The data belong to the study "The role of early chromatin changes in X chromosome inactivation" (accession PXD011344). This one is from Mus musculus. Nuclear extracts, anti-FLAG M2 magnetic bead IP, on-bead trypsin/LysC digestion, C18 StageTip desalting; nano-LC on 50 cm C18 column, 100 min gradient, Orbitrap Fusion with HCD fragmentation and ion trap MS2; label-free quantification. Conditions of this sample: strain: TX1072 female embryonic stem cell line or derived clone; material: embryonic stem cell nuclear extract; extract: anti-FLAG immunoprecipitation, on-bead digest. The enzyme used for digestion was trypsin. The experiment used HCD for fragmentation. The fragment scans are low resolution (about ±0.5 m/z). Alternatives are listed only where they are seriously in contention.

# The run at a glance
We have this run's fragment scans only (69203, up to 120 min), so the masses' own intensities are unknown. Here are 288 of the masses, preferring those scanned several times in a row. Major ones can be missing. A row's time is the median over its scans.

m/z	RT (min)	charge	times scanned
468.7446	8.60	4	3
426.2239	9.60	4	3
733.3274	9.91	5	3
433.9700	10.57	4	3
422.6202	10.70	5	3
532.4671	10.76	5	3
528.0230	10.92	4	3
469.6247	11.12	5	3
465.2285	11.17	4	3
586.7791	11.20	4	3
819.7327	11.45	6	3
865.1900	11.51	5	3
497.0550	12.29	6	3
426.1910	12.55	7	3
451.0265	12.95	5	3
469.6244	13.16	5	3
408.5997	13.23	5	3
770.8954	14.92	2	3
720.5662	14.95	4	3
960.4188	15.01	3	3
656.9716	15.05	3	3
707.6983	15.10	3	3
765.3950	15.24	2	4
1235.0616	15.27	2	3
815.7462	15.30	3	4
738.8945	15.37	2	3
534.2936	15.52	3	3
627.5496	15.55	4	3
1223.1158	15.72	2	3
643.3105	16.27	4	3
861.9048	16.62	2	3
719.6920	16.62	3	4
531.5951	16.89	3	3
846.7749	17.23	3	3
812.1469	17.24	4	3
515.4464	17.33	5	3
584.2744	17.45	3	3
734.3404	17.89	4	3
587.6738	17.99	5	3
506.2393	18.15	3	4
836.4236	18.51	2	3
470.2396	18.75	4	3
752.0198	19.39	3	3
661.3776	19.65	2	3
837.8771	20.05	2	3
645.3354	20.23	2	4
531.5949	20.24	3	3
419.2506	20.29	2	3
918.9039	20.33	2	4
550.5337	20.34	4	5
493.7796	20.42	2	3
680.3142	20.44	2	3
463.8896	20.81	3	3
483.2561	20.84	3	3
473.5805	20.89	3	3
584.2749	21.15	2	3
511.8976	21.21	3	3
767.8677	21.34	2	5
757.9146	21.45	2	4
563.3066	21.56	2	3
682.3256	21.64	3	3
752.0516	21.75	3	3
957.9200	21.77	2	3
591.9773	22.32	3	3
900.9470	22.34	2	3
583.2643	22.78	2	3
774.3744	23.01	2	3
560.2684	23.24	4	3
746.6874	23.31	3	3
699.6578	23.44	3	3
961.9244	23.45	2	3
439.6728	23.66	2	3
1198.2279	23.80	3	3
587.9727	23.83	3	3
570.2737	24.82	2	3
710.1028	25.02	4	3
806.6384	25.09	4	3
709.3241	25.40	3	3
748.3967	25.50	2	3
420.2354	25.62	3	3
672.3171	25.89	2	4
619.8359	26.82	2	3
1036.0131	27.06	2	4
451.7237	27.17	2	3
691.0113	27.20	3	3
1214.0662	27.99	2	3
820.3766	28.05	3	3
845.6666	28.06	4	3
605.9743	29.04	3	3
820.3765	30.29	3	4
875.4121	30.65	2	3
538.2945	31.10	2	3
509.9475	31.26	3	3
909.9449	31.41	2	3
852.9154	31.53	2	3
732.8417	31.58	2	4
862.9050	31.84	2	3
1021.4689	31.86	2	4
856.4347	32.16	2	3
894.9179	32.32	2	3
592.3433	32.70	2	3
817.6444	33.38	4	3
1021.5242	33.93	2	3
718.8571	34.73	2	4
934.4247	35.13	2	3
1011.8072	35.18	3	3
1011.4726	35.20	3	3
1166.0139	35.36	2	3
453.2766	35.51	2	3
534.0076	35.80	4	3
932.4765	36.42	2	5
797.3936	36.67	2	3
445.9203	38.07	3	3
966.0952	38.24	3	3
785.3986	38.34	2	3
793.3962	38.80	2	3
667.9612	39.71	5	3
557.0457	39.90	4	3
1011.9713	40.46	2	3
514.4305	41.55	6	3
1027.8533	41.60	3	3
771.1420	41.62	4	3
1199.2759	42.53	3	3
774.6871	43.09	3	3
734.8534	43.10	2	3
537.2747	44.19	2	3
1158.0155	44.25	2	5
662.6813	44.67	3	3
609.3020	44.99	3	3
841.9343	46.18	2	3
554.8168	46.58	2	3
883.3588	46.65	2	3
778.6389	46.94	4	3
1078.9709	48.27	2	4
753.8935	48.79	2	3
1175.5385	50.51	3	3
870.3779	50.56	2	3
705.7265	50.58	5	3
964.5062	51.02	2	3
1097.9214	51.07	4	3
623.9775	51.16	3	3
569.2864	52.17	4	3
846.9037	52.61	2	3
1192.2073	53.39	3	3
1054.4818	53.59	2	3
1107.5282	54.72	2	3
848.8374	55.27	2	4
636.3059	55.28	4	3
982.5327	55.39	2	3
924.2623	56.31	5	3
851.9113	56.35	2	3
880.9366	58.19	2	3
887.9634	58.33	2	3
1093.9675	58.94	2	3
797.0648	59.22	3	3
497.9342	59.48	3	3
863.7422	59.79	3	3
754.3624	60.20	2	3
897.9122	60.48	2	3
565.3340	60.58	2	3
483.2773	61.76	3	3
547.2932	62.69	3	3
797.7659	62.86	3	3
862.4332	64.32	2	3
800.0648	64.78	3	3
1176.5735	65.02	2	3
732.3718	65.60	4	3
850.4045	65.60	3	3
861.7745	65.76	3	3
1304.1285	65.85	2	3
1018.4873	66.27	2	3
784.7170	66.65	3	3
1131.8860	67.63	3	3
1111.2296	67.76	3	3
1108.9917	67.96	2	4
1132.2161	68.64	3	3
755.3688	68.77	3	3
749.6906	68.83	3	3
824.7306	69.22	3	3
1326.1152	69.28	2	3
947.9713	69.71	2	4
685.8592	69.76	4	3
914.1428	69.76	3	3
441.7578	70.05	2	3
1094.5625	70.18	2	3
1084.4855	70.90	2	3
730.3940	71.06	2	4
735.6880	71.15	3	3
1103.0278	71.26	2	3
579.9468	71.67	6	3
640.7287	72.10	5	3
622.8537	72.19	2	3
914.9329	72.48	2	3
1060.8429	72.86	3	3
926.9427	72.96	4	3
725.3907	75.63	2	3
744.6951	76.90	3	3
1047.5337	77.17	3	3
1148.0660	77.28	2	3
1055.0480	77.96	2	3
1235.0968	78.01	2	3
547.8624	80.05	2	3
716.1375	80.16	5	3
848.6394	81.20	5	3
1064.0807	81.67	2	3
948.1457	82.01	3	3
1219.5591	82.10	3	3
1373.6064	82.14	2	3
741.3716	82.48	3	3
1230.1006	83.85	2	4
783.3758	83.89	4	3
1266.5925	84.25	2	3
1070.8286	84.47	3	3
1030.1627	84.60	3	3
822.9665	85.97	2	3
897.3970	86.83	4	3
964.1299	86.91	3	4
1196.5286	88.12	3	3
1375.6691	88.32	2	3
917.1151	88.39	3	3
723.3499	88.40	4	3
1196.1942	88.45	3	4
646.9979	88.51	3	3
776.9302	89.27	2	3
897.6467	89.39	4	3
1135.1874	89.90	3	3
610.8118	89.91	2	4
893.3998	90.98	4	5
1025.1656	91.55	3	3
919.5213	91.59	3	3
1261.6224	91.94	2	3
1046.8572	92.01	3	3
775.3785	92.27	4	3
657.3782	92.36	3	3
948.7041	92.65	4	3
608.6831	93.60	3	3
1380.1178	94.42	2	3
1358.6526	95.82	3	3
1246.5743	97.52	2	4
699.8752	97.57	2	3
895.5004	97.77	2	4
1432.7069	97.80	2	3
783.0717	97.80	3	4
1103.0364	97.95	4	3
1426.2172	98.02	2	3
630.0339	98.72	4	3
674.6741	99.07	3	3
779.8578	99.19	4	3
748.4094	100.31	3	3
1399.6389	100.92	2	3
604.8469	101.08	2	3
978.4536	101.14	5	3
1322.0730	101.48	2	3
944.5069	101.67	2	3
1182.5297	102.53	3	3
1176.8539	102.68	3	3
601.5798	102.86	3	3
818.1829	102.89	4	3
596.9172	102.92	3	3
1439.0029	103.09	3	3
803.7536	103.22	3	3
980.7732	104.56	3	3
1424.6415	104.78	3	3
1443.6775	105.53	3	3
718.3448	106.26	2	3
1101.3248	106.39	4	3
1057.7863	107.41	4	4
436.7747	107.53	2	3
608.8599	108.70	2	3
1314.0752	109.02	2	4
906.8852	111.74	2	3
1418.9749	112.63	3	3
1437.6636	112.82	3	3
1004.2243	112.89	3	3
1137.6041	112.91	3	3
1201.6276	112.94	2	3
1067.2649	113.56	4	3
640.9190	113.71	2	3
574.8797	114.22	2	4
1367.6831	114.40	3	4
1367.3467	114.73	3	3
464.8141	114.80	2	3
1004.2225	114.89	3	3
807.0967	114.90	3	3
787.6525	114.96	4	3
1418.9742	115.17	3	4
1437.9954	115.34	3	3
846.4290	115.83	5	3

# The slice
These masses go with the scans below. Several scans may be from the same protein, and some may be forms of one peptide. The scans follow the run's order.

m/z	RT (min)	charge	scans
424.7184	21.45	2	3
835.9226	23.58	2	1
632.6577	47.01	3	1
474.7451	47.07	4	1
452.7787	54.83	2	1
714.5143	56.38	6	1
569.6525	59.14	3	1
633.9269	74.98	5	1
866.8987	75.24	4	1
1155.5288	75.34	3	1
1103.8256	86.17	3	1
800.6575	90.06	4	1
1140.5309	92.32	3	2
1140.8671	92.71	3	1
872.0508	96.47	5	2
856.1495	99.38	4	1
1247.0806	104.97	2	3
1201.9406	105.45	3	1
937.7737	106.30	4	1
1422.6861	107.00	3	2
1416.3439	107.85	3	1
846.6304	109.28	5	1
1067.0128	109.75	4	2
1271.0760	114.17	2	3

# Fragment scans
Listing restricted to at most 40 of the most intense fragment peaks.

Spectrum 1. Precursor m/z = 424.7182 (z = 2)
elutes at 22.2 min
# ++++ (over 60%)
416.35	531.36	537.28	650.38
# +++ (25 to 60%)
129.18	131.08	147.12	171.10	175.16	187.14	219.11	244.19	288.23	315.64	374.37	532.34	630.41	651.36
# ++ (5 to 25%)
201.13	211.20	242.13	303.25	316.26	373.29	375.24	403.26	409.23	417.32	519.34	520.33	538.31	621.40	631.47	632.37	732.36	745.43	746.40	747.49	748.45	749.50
Best candidate: CDVDIRK - firm, 99%
Protein: Actin, cytoplasmic 1 (Actb, P60710) (or a close relative)
Assigned peaks:
147.12 y1
303.25 y2
416.35 y3
531.36 y4
630.41 y5
315.64 y5^2
745.43 y6
373.29 y6^2
219.11 b2
129.18 y1-H2O
201.13 b2-H2O
417.32 y3 isotope
532.34 y4 isotope
631.47 y5 isotope

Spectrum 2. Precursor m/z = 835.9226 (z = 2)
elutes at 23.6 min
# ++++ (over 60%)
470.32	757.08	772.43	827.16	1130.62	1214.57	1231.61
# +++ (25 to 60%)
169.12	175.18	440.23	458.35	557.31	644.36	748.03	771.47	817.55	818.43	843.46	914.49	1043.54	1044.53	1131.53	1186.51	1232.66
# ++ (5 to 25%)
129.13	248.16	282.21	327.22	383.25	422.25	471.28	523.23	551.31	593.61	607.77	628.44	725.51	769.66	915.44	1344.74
Best candidate: GTPALTSEAAQSSPPTR - firm, 99%
Protein: Ras-associating and dilute domain-containing protein (Radil, Q69Z89)
Assigned peaks:
175.18 y1
470.32 y4
557.31 y5
644.36 y6
772.43 y7
843.46 y8
914.49 y9
1043.54 y10
1130.62 y11
1231.61 y12
1344.74 y13
757.08 y15^2
327.22 b4
440.23 b5
628.44 b7
1214.57 y12-NH3
748.03 y15-H2O^2
422.25 b5-H2O
523.23 b6-H2O
827.16 prec-H2O^2
471.28 y4 isotope
915.44 y9 isotope
1131.53 y11 isotope
1232.66 y12 isotope

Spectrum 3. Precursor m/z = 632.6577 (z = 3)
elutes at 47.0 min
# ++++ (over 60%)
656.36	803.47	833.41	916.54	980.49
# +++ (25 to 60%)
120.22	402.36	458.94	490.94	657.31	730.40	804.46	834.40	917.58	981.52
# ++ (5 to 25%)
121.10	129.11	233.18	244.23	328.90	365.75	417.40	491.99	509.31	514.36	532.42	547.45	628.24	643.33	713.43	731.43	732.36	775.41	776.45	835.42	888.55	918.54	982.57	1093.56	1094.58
Best candidate: RPPSAFFLFCSENRPK - firm, 99%
Protein: High mobility group protein B2 (Hmgb2, P30681)
Assigned peaks:
244.23 y2
514.36 y4
643.33 y5
730.40 y6
365.75 y6^2
833.41 y7
417.40 y7^2
980.49 y8
490.94 y8^2
1093.56 y9
547.45 y9^2
509.31 b5
656.36 b6
328.90 b6^2
803.47 b7
402.36 b7^2
916.54 b8
458.94 b8^2
532.42 b9^2
713.43 y6-NH3
775.41 a7
129.11 a1 or y1-H2O
120.22 immonium F
657.31 b6 isotope
731.43 y6 isotope
804.46 b7 isotope
834.40 y7 isotope
917.58 b8 isotope
981.52 y8 isotope
1094.58 y9 isotope

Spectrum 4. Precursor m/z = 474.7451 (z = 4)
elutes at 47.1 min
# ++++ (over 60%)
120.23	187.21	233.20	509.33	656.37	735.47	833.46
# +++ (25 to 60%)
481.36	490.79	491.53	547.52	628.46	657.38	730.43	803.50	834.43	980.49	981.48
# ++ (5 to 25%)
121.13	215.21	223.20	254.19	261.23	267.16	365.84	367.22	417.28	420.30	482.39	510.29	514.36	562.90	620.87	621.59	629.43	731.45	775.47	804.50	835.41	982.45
Same neutral mass as scan 3, in a different charge state and at about the same time. Recurring here: scan 3's y4, y6, y6^2, y7, y7^2, y8, y8^2 and y9^2.
Best candidate: RPPSAFFLFCSENRPK - firm, 99%
Protein: High mobility group protein B2 (Hmgb2, P30681)
Assigned peaks:
514.36 y4
730.43 y6
365.84 y6^2
833.46 y7
417.28 y7^2
980.49 y8
490.79 y8^2
547.52 y9^2
620.87 y10^2
254.19 b2
509.33 b5
656.37 b6
803.50 b7
420.30 b4-H2O
775.47 a7
120.23 immonium F
510.29 b5 isotope
657.38 b6 isotope
731.45 y6 isotope
804.50 b7 isotope
834.43 y7 isotope
981.48 y8 isotope

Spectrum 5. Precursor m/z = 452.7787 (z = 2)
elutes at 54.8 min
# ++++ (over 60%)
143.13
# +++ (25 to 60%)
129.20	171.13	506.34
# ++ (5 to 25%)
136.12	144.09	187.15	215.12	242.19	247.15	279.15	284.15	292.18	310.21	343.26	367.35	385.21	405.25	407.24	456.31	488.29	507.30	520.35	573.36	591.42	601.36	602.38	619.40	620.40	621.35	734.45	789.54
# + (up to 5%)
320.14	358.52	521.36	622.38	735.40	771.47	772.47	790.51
Best candidate: GILTLKYP - firm, 99%
Protein: Actin, cytoplasmic 1 (Actb, P60710) (or a close relative)
Assigned peaks:
279.15 y2
407.24 y3
520.35 y4
621.35 y5
734.45 y6
171.13 b2
284.15 b3
385.21 b4
789.54 b7
771.47 b7-H2O
143.13 a2
136.12 immonium Y
521.36 y4 isotope
622.38 y5 isotope
735.40 y6 isotope
790.51 b7 isotope

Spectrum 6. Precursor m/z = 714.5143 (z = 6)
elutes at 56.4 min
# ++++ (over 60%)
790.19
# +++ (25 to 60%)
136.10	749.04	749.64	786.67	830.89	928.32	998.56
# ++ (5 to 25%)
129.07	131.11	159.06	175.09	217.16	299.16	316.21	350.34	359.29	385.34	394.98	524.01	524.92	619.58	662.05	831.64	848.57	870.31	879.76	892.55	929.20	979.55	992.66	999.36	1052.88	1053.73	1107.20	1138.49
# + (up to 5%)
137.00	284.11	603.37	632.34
Best candidate: SAPFASASSSAYYGGYSRPYGGDKPWPSLLDKEREESLR - good, 90%
Protein: NF-kappa-B-activating protein (Nkap, Q9D0F4)
Assigned peaks:
175.09 y1
524.01 y8^2
879.76 y14^2
928.32 y15^2
979.55 y25^3
998.56 y26^3
1052.88 y27^3
632.34 b7
385.34 b4-H2O
131.11 a2
786.67 y13^2 or y20-H2O^3
136.10 immonium Y

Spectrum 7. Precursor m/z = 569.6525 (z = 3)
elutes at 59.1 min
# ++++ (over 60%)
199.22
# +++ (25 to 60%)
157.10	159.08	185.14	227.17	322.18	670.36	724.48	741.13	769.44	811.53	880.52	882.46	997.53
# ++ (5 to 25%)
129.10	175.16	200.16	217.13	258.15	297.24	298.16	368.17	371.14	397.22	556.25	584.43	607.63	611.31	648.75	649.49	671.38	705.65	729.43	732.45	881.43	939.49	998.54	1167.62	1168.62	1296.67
Best candidate: IIAIEGLDLVNGSHQK - firm, 99%
Protein: Serine/threonine-protein kinase haspin (Haspin, Q9Z0R0)
Assigned peaks:
556.25 y5
670.36 y6
769.44 y7
882.46 y8
997.53 y9
371.14 y10^3
1167.62 y11
584.43 y11^2
1296.67 y12
705.65 y13^2
741.13 y14^2
227.17 b2
298.16 b3
129.10 y1-H2O
258.15 y2-NH3
199.22 a2
648.75 y12^2 or b13^2
671.38 y6 isotope
998.54 y9 isotope
1168.62 y11 isotope

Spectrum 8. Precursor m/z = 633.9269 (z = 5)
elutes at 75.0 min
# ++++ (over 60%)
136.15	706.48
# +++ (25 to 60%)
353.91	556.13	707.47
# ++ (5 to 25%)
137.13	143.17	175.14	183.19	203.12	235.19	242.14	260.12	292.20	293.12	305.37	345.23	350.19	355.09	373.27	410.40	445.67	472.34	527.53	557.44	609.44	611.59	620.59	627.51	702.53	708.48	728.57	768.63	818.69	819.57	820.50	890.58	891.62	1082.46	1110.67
Best candidate: TTGIVMD[Dehydrated]SGDGVTHTVPIYEGYALPHAILR - speculative, 5%; or TTGIVMDSGD[Dehydrated]GVTHTVPIYEGYALPHAILR - speculative, 5%; or TTGIVMDS[Dehydrated]GDGVTHTVPIYEGYALPHAILR - speculative, 5%; or TTGIVMDSGDGVTHTVPIYE[Dehydrated]GYALPHAILR - speculative, 5%
Too few site-determining ions to place the modification firmly.
Protein: Actin, cytoplasmic 1 (Actb, P60710) (or a close relative), if the peptide is right
Assigned peaks (best match):
175.14 y1
609.44 y5
305.37 y5^2
706.48 y6
353.91 y6^2
819.57 y7
410.40 y7^2
890.58 y8
527.53 y9^2
1110.67 y10
556.13 y10^2
620.59 y11^2
203.12 b2
260.12 b3
373.27 b4
242.14 b3-H2O
768.63 b16-H2O^2
345.23 a4
472.34 y4 or b5
136.15 immonium Y
707.47 y6 isotope
820.50 y7 isotope
891.62 y8 isotope

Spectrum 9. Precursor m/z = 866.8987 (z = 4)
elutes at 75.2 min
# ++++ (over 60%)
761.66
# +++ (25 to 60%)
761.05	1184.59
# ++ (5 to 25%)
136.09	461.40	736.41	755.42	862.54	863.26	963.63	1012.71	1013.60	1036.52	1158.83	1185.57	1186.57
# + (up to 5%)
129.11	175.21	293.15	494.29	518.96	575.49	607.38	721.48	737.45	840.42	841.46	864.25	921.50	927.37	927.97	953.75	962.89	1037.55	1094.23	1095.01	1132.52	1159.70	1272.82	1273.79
Best candidate: RGFGFVEFEDPRDADDAVYELDGKELCSER - good, 90%
Protein: Serine/arginine-rich splicing factor 5 (Srsf5, O35326)
Assigned peaks:
175.21 y1
494.29 y4
607.38 y5
736.41 y6
461.40 y8^2
1036.52 y9
518.96 y9^2
575.49 y10^2
721.48 y12^2
761.05 y20^3
1184.59 b10
927.37 b16^2
962.89 b17^2
1012.71 b18^2
1094.23 b19^2
1158.83 b20^2
1272.82 b22^2
129.11 a1
862.54 prec-H2O^4
136.09 immonium Y
737.45 y6 isotope
1037.55 y9 isotope
1185.57 b10 isotope

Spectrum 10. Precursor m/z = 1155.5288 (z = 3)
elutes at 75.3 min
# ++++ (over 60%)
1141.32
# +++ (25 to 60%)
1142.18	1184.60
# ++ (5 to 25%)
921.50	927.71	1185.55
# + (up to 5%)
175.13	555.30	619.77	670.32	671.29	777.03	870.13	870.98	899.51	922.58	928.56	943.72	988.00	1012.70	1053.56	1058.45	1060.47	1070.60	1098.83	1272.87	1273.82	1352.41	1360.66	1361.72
Same neutral mass as scan 9, at another charge and at about the same time. The peaks in common include scan 9's b10, b16^2 and b22^2.
Best candidate: RGFGFVEFEDPRDADDAVYELDGKELCSER - tentative, 60%
Protein: Serine/arginine-rich splicing factor 5 (Srsf5, O35326), if the peptide is right
Assigned peaks:
1141.32 y20^2
1184.60 b10
870.13 b15^2
927.71 b16^2
1272.87 b22^2
1185.55 b10 isotope

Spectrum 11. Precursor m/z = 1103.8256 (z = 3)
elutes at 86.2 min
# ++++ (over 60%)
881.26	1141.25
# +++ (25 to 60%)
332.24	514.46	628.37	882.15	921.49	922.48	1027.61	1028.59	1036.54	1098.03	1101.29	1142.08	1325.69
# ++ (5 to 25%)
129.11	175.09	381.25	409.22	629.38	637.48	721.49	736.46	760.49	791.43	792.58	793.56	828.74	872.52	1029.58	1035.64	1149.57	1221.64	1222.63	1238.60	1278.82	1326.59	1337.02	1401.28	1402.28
Best candidate: GFGFVEFEDPRDADDAVYELDGKELCSER picked at isotope +1 - speculative, 25%; or GFGFVEFEDPR[Deamidated]DADDAVYELDGKELCSER - speculative, 15%
Either deamidation, or the instrument picked a heavier isotope.
Protein: Serine/arginine-rich splicing factor 5 (Srsf5, O35326), if the peptide is right
Assigned peaks (best match):
175.09 y1
736.46 y6
921.49 y8
1036.54 y9
1149.57 y10
721.49 y12^2
1141.25 y20^2
1337.02 y23^2
1401.28 y24^2
1035.64 y27^3
409.22 b4
637.48 b6
1028.59 b9
381.25 a4
1029.58 b9 isotope

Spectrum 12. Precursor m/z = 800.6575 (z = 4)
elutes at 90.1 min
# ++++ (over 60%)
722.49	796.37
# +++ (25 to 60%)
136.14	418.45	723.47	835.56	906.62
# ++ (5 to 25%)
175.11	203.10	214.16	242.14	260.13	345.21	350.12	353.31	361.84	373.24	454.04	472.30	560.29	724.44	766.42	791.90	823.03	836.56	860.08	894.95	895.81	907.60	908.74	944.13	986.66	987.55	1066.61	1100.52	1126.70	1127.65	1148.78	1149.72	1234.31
Best candidate: TTGIVMDSGDGVTHTVPIYEGYALPH[Oxidation]AILR - speculative, 25%; or TTGIVMDSGDGVTHTVPIYEGYALP[Oxidation]HAILR - speculative, 15%
Too few site-determining ions to place the modification firmly.
Protein: Actin, cytoplasmic 1 (Actb, P60710) (or a close relative), if the peptide is right
Assigned peaks (best match):
175.11 y1
722.49 y6
361.84 y6^2
835.56 y7
418.45 y7^2
906.62 y8
454.04 y8^2
1126.70 y10
766.42 y13^2
203.10 b2
260.13 b3
373.24 b4
242.14 b3-H2O
345.21 a4
472.30 b5 or y4
796.37 prec-H2O^4
136.14 immonium Y
723.47 y6 isotope
836.56 y7 isotope
907.60 y8 isotope
1127.65 y10 isotope

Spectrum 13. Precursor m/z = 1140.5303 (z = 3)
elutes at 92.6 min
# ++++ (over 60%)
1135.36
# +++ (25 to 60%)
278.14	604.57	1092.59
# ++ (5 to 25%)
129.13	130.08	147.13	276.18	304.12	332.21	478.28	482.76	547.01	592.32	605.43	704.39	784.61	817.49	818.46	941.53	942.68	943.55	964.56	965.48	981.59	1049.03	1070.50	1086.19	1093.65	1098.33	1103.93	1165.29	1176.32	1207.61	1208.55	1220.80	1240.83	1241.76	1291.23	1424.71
Best candidate: FRCPEALFQPSFLGM[Oxidation]ESCGIHETTFN[Ammonia-loss]SIMK - speculative, 35%
Protein: Actin, cytoplasmic 1 (Actb, P60710) (or a close relative), if the peptide is right
Assigned peaks:
147.13 y1
278.14 y2
478.28 y4
304.12 b2
817.49 b7
964.56 b8
482.76 b8^2
1092.59 b9
547.01 b9^2
981.59 b26^3
129.13 y1-H2O
276.18 a2
818.46 b7 isotope
965.48 b8 isotope
1093.65 b9 isotope

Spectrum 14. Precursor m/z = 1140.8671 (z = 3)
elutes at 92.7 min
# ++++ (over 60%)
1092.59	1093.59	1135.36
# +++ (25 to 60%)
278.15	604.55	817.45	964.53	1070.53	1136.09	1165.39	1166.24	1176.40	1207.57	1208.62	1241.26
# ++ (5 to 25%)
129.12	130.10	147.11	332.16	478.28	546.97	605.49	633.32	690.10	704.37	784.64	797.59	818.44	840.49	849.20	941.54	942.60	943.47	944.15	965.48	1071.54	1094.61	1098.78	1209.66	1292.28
Best candidate: FRCPEALFQPSFLGMESCGIHETTFNSIMK - firm, 99%
Protein: Actin, cytoplasmic 1 (Actb, P60710) (or a close relative)
Assigned peaks:
147.11 y1
278.15 y2
478.28 y4
840.49 y7
941.54 y8
1070.53 y9
1207.57 y10
604.55 y10^2
849.20 y15^2
1165.39 y21^2
633.32 b5
704.37 b6
817.45 b7
964.53 b8
1092.59 b9
546.97 b9^2
797.59 b14^2
1176.40 b21^2
944.15 b25^3
129.12 y1-H2O
1098.78 b20-H2O^2
784.64 y14^2 or b21^3
818.44 b7 isotope
965.48 b8 isotope
1071.54 y9 isotope
1093.59 b9 isotope
1208.62 y10 isotope

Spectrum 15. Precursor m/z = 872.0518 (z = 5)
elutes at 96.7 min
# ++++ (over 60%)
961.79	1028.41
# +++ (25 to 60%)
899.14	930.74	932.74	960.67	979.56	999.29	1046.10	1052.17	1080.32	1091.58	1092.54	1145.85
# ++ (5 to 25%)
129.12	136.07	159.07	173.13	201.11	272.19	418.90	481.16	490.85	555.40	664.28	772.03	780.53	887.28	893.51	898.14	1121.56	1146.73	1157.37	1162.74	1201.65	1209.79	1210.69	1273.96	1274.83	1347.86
Best candidate: KYSVWIGGSILASLSTFQQMWISKQEYDESGPSIVHRK - good, 90%
Protein: Actin, cytoplasmic 1 (Actb, P60710) (or a close relative)
Assigned peaks:
418.90 y7^2
893.51 y8
490.85 y9^2
555.40 y10^2
887.28 y15^2
930.74 y16^2
1080.32 y18^2
1145.85 y19^2
1209.79 y20^2
1273.96 y21^2
999.29 y25^3
664.28 b5
1091.58 b10
129.12 y1-H2O
136.07 immonium Y
159.07 immonium W
1092.54 b10 isotope

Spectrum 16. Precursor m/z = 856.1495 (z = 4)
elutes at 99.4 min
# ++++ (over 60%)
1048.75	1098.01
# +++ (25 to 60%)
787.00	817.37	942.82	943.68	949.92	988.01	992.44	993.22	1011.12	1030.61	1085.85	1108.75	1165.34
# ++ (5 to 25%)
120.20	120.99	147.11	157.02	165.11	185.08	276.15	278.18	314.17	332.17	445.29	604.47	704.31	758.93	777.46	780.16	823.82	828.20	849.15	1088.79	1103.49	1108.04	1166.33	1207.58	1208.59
Best candidate: FRCPEALFQ[Deamidated]PSFLGMESCGIHETTFNSIMK - speculative, 35%; or FRCPEALFQPSFLGMESCGIHETTFN[Deamidated]SIMK - speculative, 25%; or FRCPEALFQPSFLGMESCGIHETTFNSIMK picked at isotope +1 - speculative, 10%
Protein: Actin, cytoplasmic 1 (Actb, P60710) (or a close relative), if the peptide is right
Assigned peaks (best match):
147.11 y1
278.18 y2
1207.58 y10
849.15 y15^2
942.82 y17^2
1165.34 y21^2
704.31 b6
817.37 b7
1048.75 b28^3
276.15 a2
120.20 immonium F
1208.59 y10 isotope

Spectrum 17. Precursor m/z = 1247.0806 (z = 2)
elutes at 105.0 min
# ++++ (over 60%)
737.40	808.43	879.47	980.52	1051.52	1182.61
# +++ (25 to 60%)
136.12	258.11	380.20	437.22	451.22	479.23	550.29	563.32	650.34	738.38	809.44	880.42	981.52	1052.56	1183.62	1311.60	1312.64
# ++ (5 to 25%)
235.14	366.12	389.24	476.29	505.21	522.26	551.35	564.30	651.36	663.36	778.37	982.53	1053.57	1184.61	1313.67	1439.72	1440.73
Best candidate: LCYVALDFEQEMATAASSSSLEK - firm, 99%
Protein: Actin, cytoplasmic 1 (Actb, P60710) (or a close relative)
Assigned peaks:
389.24 y3
476.29 y4
563.32 y5
650.34 y6
737.40 y7
808.43 y8
879.47 y9
980.52 y10
1051.52 y11
1311.60 y13
1439.72 y14
380.20 b3
479.23 b4
550.29 b5
663.36 b6
778.37 b7
258.11 y2-H2O
451.22 a4
522.26 a5
1182.61 y12 or b10
136.12 immonium Y
551.35 b5 isotope
651.36 y6 isotope
738.38 y7 isotope
809.44 y8 isotope
880.42 y9 isotope
981.52 y10 isotope
1052.56 y11 isotope
1312.64 y13 isotope
1440.73 y14 isotope

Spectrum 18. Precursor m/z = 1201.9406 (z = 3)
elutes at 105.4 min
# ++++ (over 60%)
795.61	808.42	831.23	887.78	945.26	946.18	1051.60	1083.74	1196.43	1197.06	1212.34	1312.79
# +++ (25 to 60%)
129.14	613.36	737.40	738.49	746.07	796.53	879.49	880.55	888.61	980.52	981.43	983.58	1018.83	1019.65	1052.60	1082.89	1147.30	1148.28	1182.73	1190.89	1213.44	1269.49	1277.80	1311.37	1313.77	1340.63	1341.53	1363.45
Against scan 17, the neutral mass is about 1110.65 Da heavier. Shared peaks include that scan's y7, y8, y9, y10 and y11.
Best candidate: EIVRDIKEKLCYVALDFEQEMATAASSSSLEK - firm, 99%
Protein: Actin, cytoplasmic 1 (Actb, P60710) (or a close relative)
Assigned peaks:
737.40 y7
808.42 y8
879.49 y9
980.52 y10
1051.60 y11
1182.73 y12
1190.89 y22^2
1311.37 y24^2
613.36 b5
983.58 b8
746.07 b12^2
795.61 b13^2
831.23 b14^2
887.78 b15^2
945.26 b16^2
1018.83 b17^2
1147.30 b19^2
1312.79 b22^2
1363.45 b23^2
129.14 y1-H2O
738.49 y7 isotope
1052.60 y11 isotope

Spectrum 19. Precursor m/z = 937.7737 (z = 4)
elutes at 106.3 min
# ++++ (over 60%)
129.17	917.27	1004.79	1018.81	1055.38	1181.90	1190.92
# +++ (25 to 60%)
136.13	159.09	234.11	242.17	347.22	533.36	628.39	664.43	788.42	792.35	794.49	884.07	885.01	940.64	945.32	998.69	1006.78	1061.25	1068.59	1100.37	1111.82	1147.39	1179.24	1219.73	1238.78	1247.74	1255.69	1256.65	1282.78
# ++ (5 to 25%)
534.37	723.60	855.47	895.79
Best candidate: IKIIAPPERKYSVWIGGSILASLSTFQQMWISK - good, 90%
Protein: Actin, cytoplasmic 1 (Actb, P60710) (or a close relative)
Assigned peaks:
234.11 y2
347.22 y3
533.36 y4
664.43 y5
792.35 y6
1255.69 y10
628.39 y10^2
242.17 b2
1018.81 b9
998.69 b18^2
1055.38 b19^2
1111.82 b20^2
1147.39 b21^2
1190.92 b22^2
794.49 b22^3
129.17 y1-H2O
1181.90 b22-H2O^2
136.13 immonium Y
159.09 immonium W
1256.65 y10 isotope

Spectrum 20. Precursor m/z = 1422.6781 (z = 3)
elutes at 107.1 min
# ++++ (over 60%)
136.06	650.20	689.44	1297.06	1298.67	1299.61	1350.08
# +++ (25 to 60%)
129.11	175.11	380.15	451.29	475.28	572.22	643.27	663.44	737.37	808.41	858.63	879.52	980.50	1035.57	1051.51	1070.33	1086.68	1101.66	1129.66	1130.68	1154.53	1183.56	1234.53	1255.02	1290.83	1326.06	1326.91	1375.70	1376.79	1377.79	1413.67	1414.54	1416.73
Best candidate: LCYVALDFEQ[Deamidated]EMATAASSSSLEKSYELPDGQVITIGNER - tentative, 60%; or LCYVALDFEQEMATAASSSSLEKSYELPDGQVITIGNER picked at isotope +1 - speculative, 20%
Either deamidation, or the instrument picked a heavier isotope.
Protein: Actin, cytoplasmic 1 (Actb, P60710) (or a close relative)
Assigned peaks (best match):
175.11 y1
475.28 y4
689.44 y6
1086.68 y10
1298.67 y12
1255.02 y23^2
1290.83 y24^2
1326.06 y25^2
1376.79 y26^2
380.15 b3
663.44 b6
1183.56 b10
451.29 y8^2 or a4
808.41 y22^3 or b14^2
1416.73 prec-H2O^3
136.06 immonium Y
1299.61 y12 isotope

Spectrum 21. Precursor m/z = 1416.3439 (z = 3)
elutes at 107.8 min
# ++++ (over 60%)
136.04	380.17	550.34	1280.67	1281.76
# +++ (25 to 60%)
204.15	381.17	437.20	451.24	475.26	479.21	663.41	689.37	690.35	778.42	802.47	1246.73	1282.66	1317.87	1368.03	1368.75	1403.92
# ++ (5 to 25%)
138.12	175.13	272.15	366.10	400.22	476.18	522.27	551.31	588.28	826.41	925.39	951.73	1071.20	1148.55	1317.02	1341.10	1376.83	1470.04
Best candidate: LCYVALDFEQEMATAASSSSLEKSYELPD[Dehydrated]GQVITIGNER - speculative, 35%
Protein: Actin, cytoplasmic 1 (Actb, P60710) (or a close relative), if the peptide is right
Assigned peaks:
175.13 y1
475.26 y4
588.28 y5
689.37 y6
802.47 y7
1280.67 y12
1317.02 y25^2
1368.03 y26^2
380.17 b3
479.21 b4
550.34 b5
663.41 b6
778.42 b7
925.39 b8
400.22 y3-H2O
1376.83 y13-NH3
522.27 a5
451.24 y8^2 or a4
1281.76 y24^2 or b24^2
136.04 immonium Y
381.17 b3 isotope
476.18 y4 isotope
551.31 b5 isotope
690.35 y6 isotope

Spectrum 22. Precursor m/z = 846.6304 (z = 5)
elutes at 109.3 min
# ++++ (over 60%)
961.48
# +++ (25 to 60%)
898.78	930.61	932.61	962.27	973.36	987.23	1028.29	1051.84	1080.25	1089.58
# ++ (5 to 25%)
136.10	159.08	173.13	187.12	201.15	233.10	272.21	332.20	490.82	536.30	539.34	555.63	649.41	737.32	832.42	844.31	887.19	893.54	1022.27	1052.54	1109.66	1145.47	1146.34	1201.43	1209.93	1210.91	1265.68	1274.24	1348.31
Best candidate: YSVWIGGSILASLSTFQQMWISKQEYDESGPSIVHRK picked at isotope +1 - good, 85%
Protein: Actin, cytoplasmic 1 (Actb, P60710) (or a close relative)
Assigned peaks:
539.34 y4
893.54 y8
490.82 y9^2
1109.66 y10
555.63 y10^2
887.19 y15^2
930.61 y16^2
987.23 y17^2
1080.25 y18^2
1145.47 y19^2
1209.93 y20^2
898.78 y22^3
1028.29 y26^3
1051.84 y27^3
1089.58 y28^3
536.30 b4
649.41 b5
233.10 b2-H2O
332.20 b3-H2O
832.42 b8-H2O
961.48 y24^3 or b18-H2O^2
136.10 immonium Y
159.08 immonium W

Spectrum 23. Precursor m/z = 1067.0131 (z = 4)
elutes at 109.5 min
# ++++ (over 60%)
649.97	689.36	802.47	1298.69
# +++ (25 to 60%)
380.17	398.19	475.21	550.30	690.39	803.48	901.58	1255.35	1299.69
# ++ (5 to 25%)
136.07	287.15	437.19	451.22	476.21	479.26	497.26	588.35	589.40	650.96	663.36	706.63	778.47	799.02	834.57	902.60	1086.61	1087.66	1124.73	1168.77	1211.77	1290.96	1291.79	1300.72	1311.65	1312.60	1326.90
Compared with scan 17, this peptide measures about 1771.88 Da heavier. Shared peaks include that scan's b3, b4, b5, b6 and b7.
Best candidate: LCYVALDFEQEMATAASSSSLEKSYELPDGQVITIGNER - good, 90%
Protein: Actin, cytoplasmic 1 (Actb, P60710) (or a close relative)
Assigned peaks:
475.21 y4
588.35 y5
689.36 y6
802.47 y7
901.58 y8
1086.61 y10
1298.69 y12
649.97 y12^2
706.63 y13^2
1124.73 y20^2
1211.77 y22^2
1255.35 y23^2
1290.96 y24^2
380.17 b3
479.26 b4
550.30 b5
663.36 b6
778.47 b7
1311.65 b11
287.15 y2-NH3
451.22 a4 or y8^2
136.07 immonium Y
476.21 y4 isotope
589.40 y5 isotope
690.39 y6 isotope
803.48 y7 isotope
902.60 y8 isotope
1087.66 y10 isotope
1299.69 y12 isotope
1312.60 b11 isotope

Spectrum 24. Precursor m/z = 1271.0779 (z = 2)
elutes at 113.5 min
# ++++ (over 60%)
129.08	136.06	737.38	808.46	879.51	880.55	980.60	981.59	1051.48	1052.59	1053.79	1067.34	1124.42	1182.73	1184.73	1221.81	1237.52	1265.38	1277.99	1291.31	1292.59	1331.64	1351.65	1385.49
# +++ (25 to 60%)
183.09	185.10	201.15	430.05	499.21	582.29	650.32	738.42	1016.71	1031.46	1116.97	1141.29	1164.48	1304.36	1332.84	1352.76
Best candidate: LC[Dioxidation]YVALDFEQEM[Oxidation]ATAASSSSLEK - speculative, 35%
Protein: Actin, cytoplasmic 1 (Actb, P60710) (or a close relative), if the peptide is right
Assigned peaks:
650.32 y6
737.38 y7
808.46 y8
879.51 y9
1051.48 y11
582.29 b5
129.08 y1-H2O
980.60 y10 or y18^2
136.06 immonium Y
738.42 y7 isotope

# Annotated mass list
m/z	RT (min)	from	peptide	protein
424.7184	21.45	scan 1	CDVDIRK	Actb (or a close relative)
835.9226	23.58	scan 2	GTPALTSEAAQSSPPTR	Radil
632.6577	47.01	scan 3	RPPSAFFLFCSENRPK	Hmgb2
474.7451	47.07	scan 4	RPPSAFFLFCSENRPK	Hmgb2
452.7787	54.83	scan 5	GILTLKYP	Actb (or a close relative)
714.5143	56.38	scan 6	SAPFASASSSAYYGGYSRPYGGDKPWPSLLDKEREESLR	Nkap
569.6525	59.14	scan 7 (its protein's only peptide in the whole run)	IIAIEGLDLVNGSHQK	Haspin (rests on one peptide)
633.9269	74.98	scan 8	TTGIVMD[Dehydrated]SGDGVTHTVPIYEGYALPHAILR (only a guess)	Actb (or a close relative), if the peptide is right
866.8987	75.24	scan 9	RGFGFVEFEDPRDADDAVYELDGKELCSER	Srsf5
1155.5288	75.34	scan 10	RGFGFVEFEDPRDADDAVYELDGKELCSER (uncertain)	Srsf5, if the peptide is right
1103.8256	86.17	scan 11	GFGFVEFEDPRDADDAVYELDGKELCSER picked at isotope +1 (only a guess)	Srsf5, if the peptide is right
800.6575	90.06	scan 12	TTGIVMDSGDGVTHTVPIYEGYALPH[Oxidation]AILR (only a guess)	Actb (or a close relative), if the peptide is right
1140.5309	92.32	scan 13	FRCPEALFQPSFLGM[Oxidation]ESCGIHETTFN[Ammonia-loss]SIMK (only a guess)	Actb (or a close relative), if the peptide is right
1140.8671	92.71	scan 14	FRCPEALFQPSFLGMESCGIHETTFNSIMK	Actb (or a close relative)
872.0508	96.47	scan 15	KYSVWIGGSILASLSTFQQMWISKQEYDESGPSIVHRK	Actb (or a close relative)
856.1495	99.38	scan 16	FRCPEALFQ[Deamidated]PSFLGMESCGIHETTFNSIMK (only a guess)	Actb (or a close relative), if the peptide is right
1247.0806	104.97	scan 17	LCYVALDFEQEMATAASSSSLEK	Actb (or a close relative)
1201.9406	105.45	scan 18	EIVRDIKEKLCYVALDFEQEMATAASSSSLEK	Actb (or a close relative)
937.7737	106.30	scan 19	IKIIAPPERKYSVWIGGSILASLSTFQQMWISK	Actb (or a close relative)
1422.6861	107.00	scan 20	LCYVALDFEQ[Deamidated]EMATAASSSSLEKSYELPDGQVITIGNER (uncertain)	Actb (or a close relative)
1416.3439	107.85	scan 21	LCYVALDFEQEMATAASSSSLEKSYELPD[Dehydrated]GQVITIGNER (only a guess)	Actb (or a close relative), if the peptide is right
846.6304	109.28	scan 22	YSVWIGGSILASLSTFQQMWISKQEYDESGPSIVHRK picked at isotope +1	Actb (or a close relative)
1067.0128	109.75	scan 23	LCYVALDFEQEMATAASSSSLEKSYELPDGQVITIGNER	Actb (or a close relative)
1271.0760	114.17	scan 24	LC[Dioxidation]YVALDFEQEM[Oxidation]ATAASSSSLEK (only a guess)	Actb (or a close relative), if the peptide is right

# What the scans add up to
- Scans 1, 5, 14, 15, 17, 18, 19, 20, 22 and 23: 9 peptides of Actin, cytoplasmic 1 (Actb, P60710). These scans cover residues 63-70, 207-291 and 327-373 of its 375 residues. Each could also come from a close relative. Scans 8, 12, 13, 16, 21 and 24 may belong here too.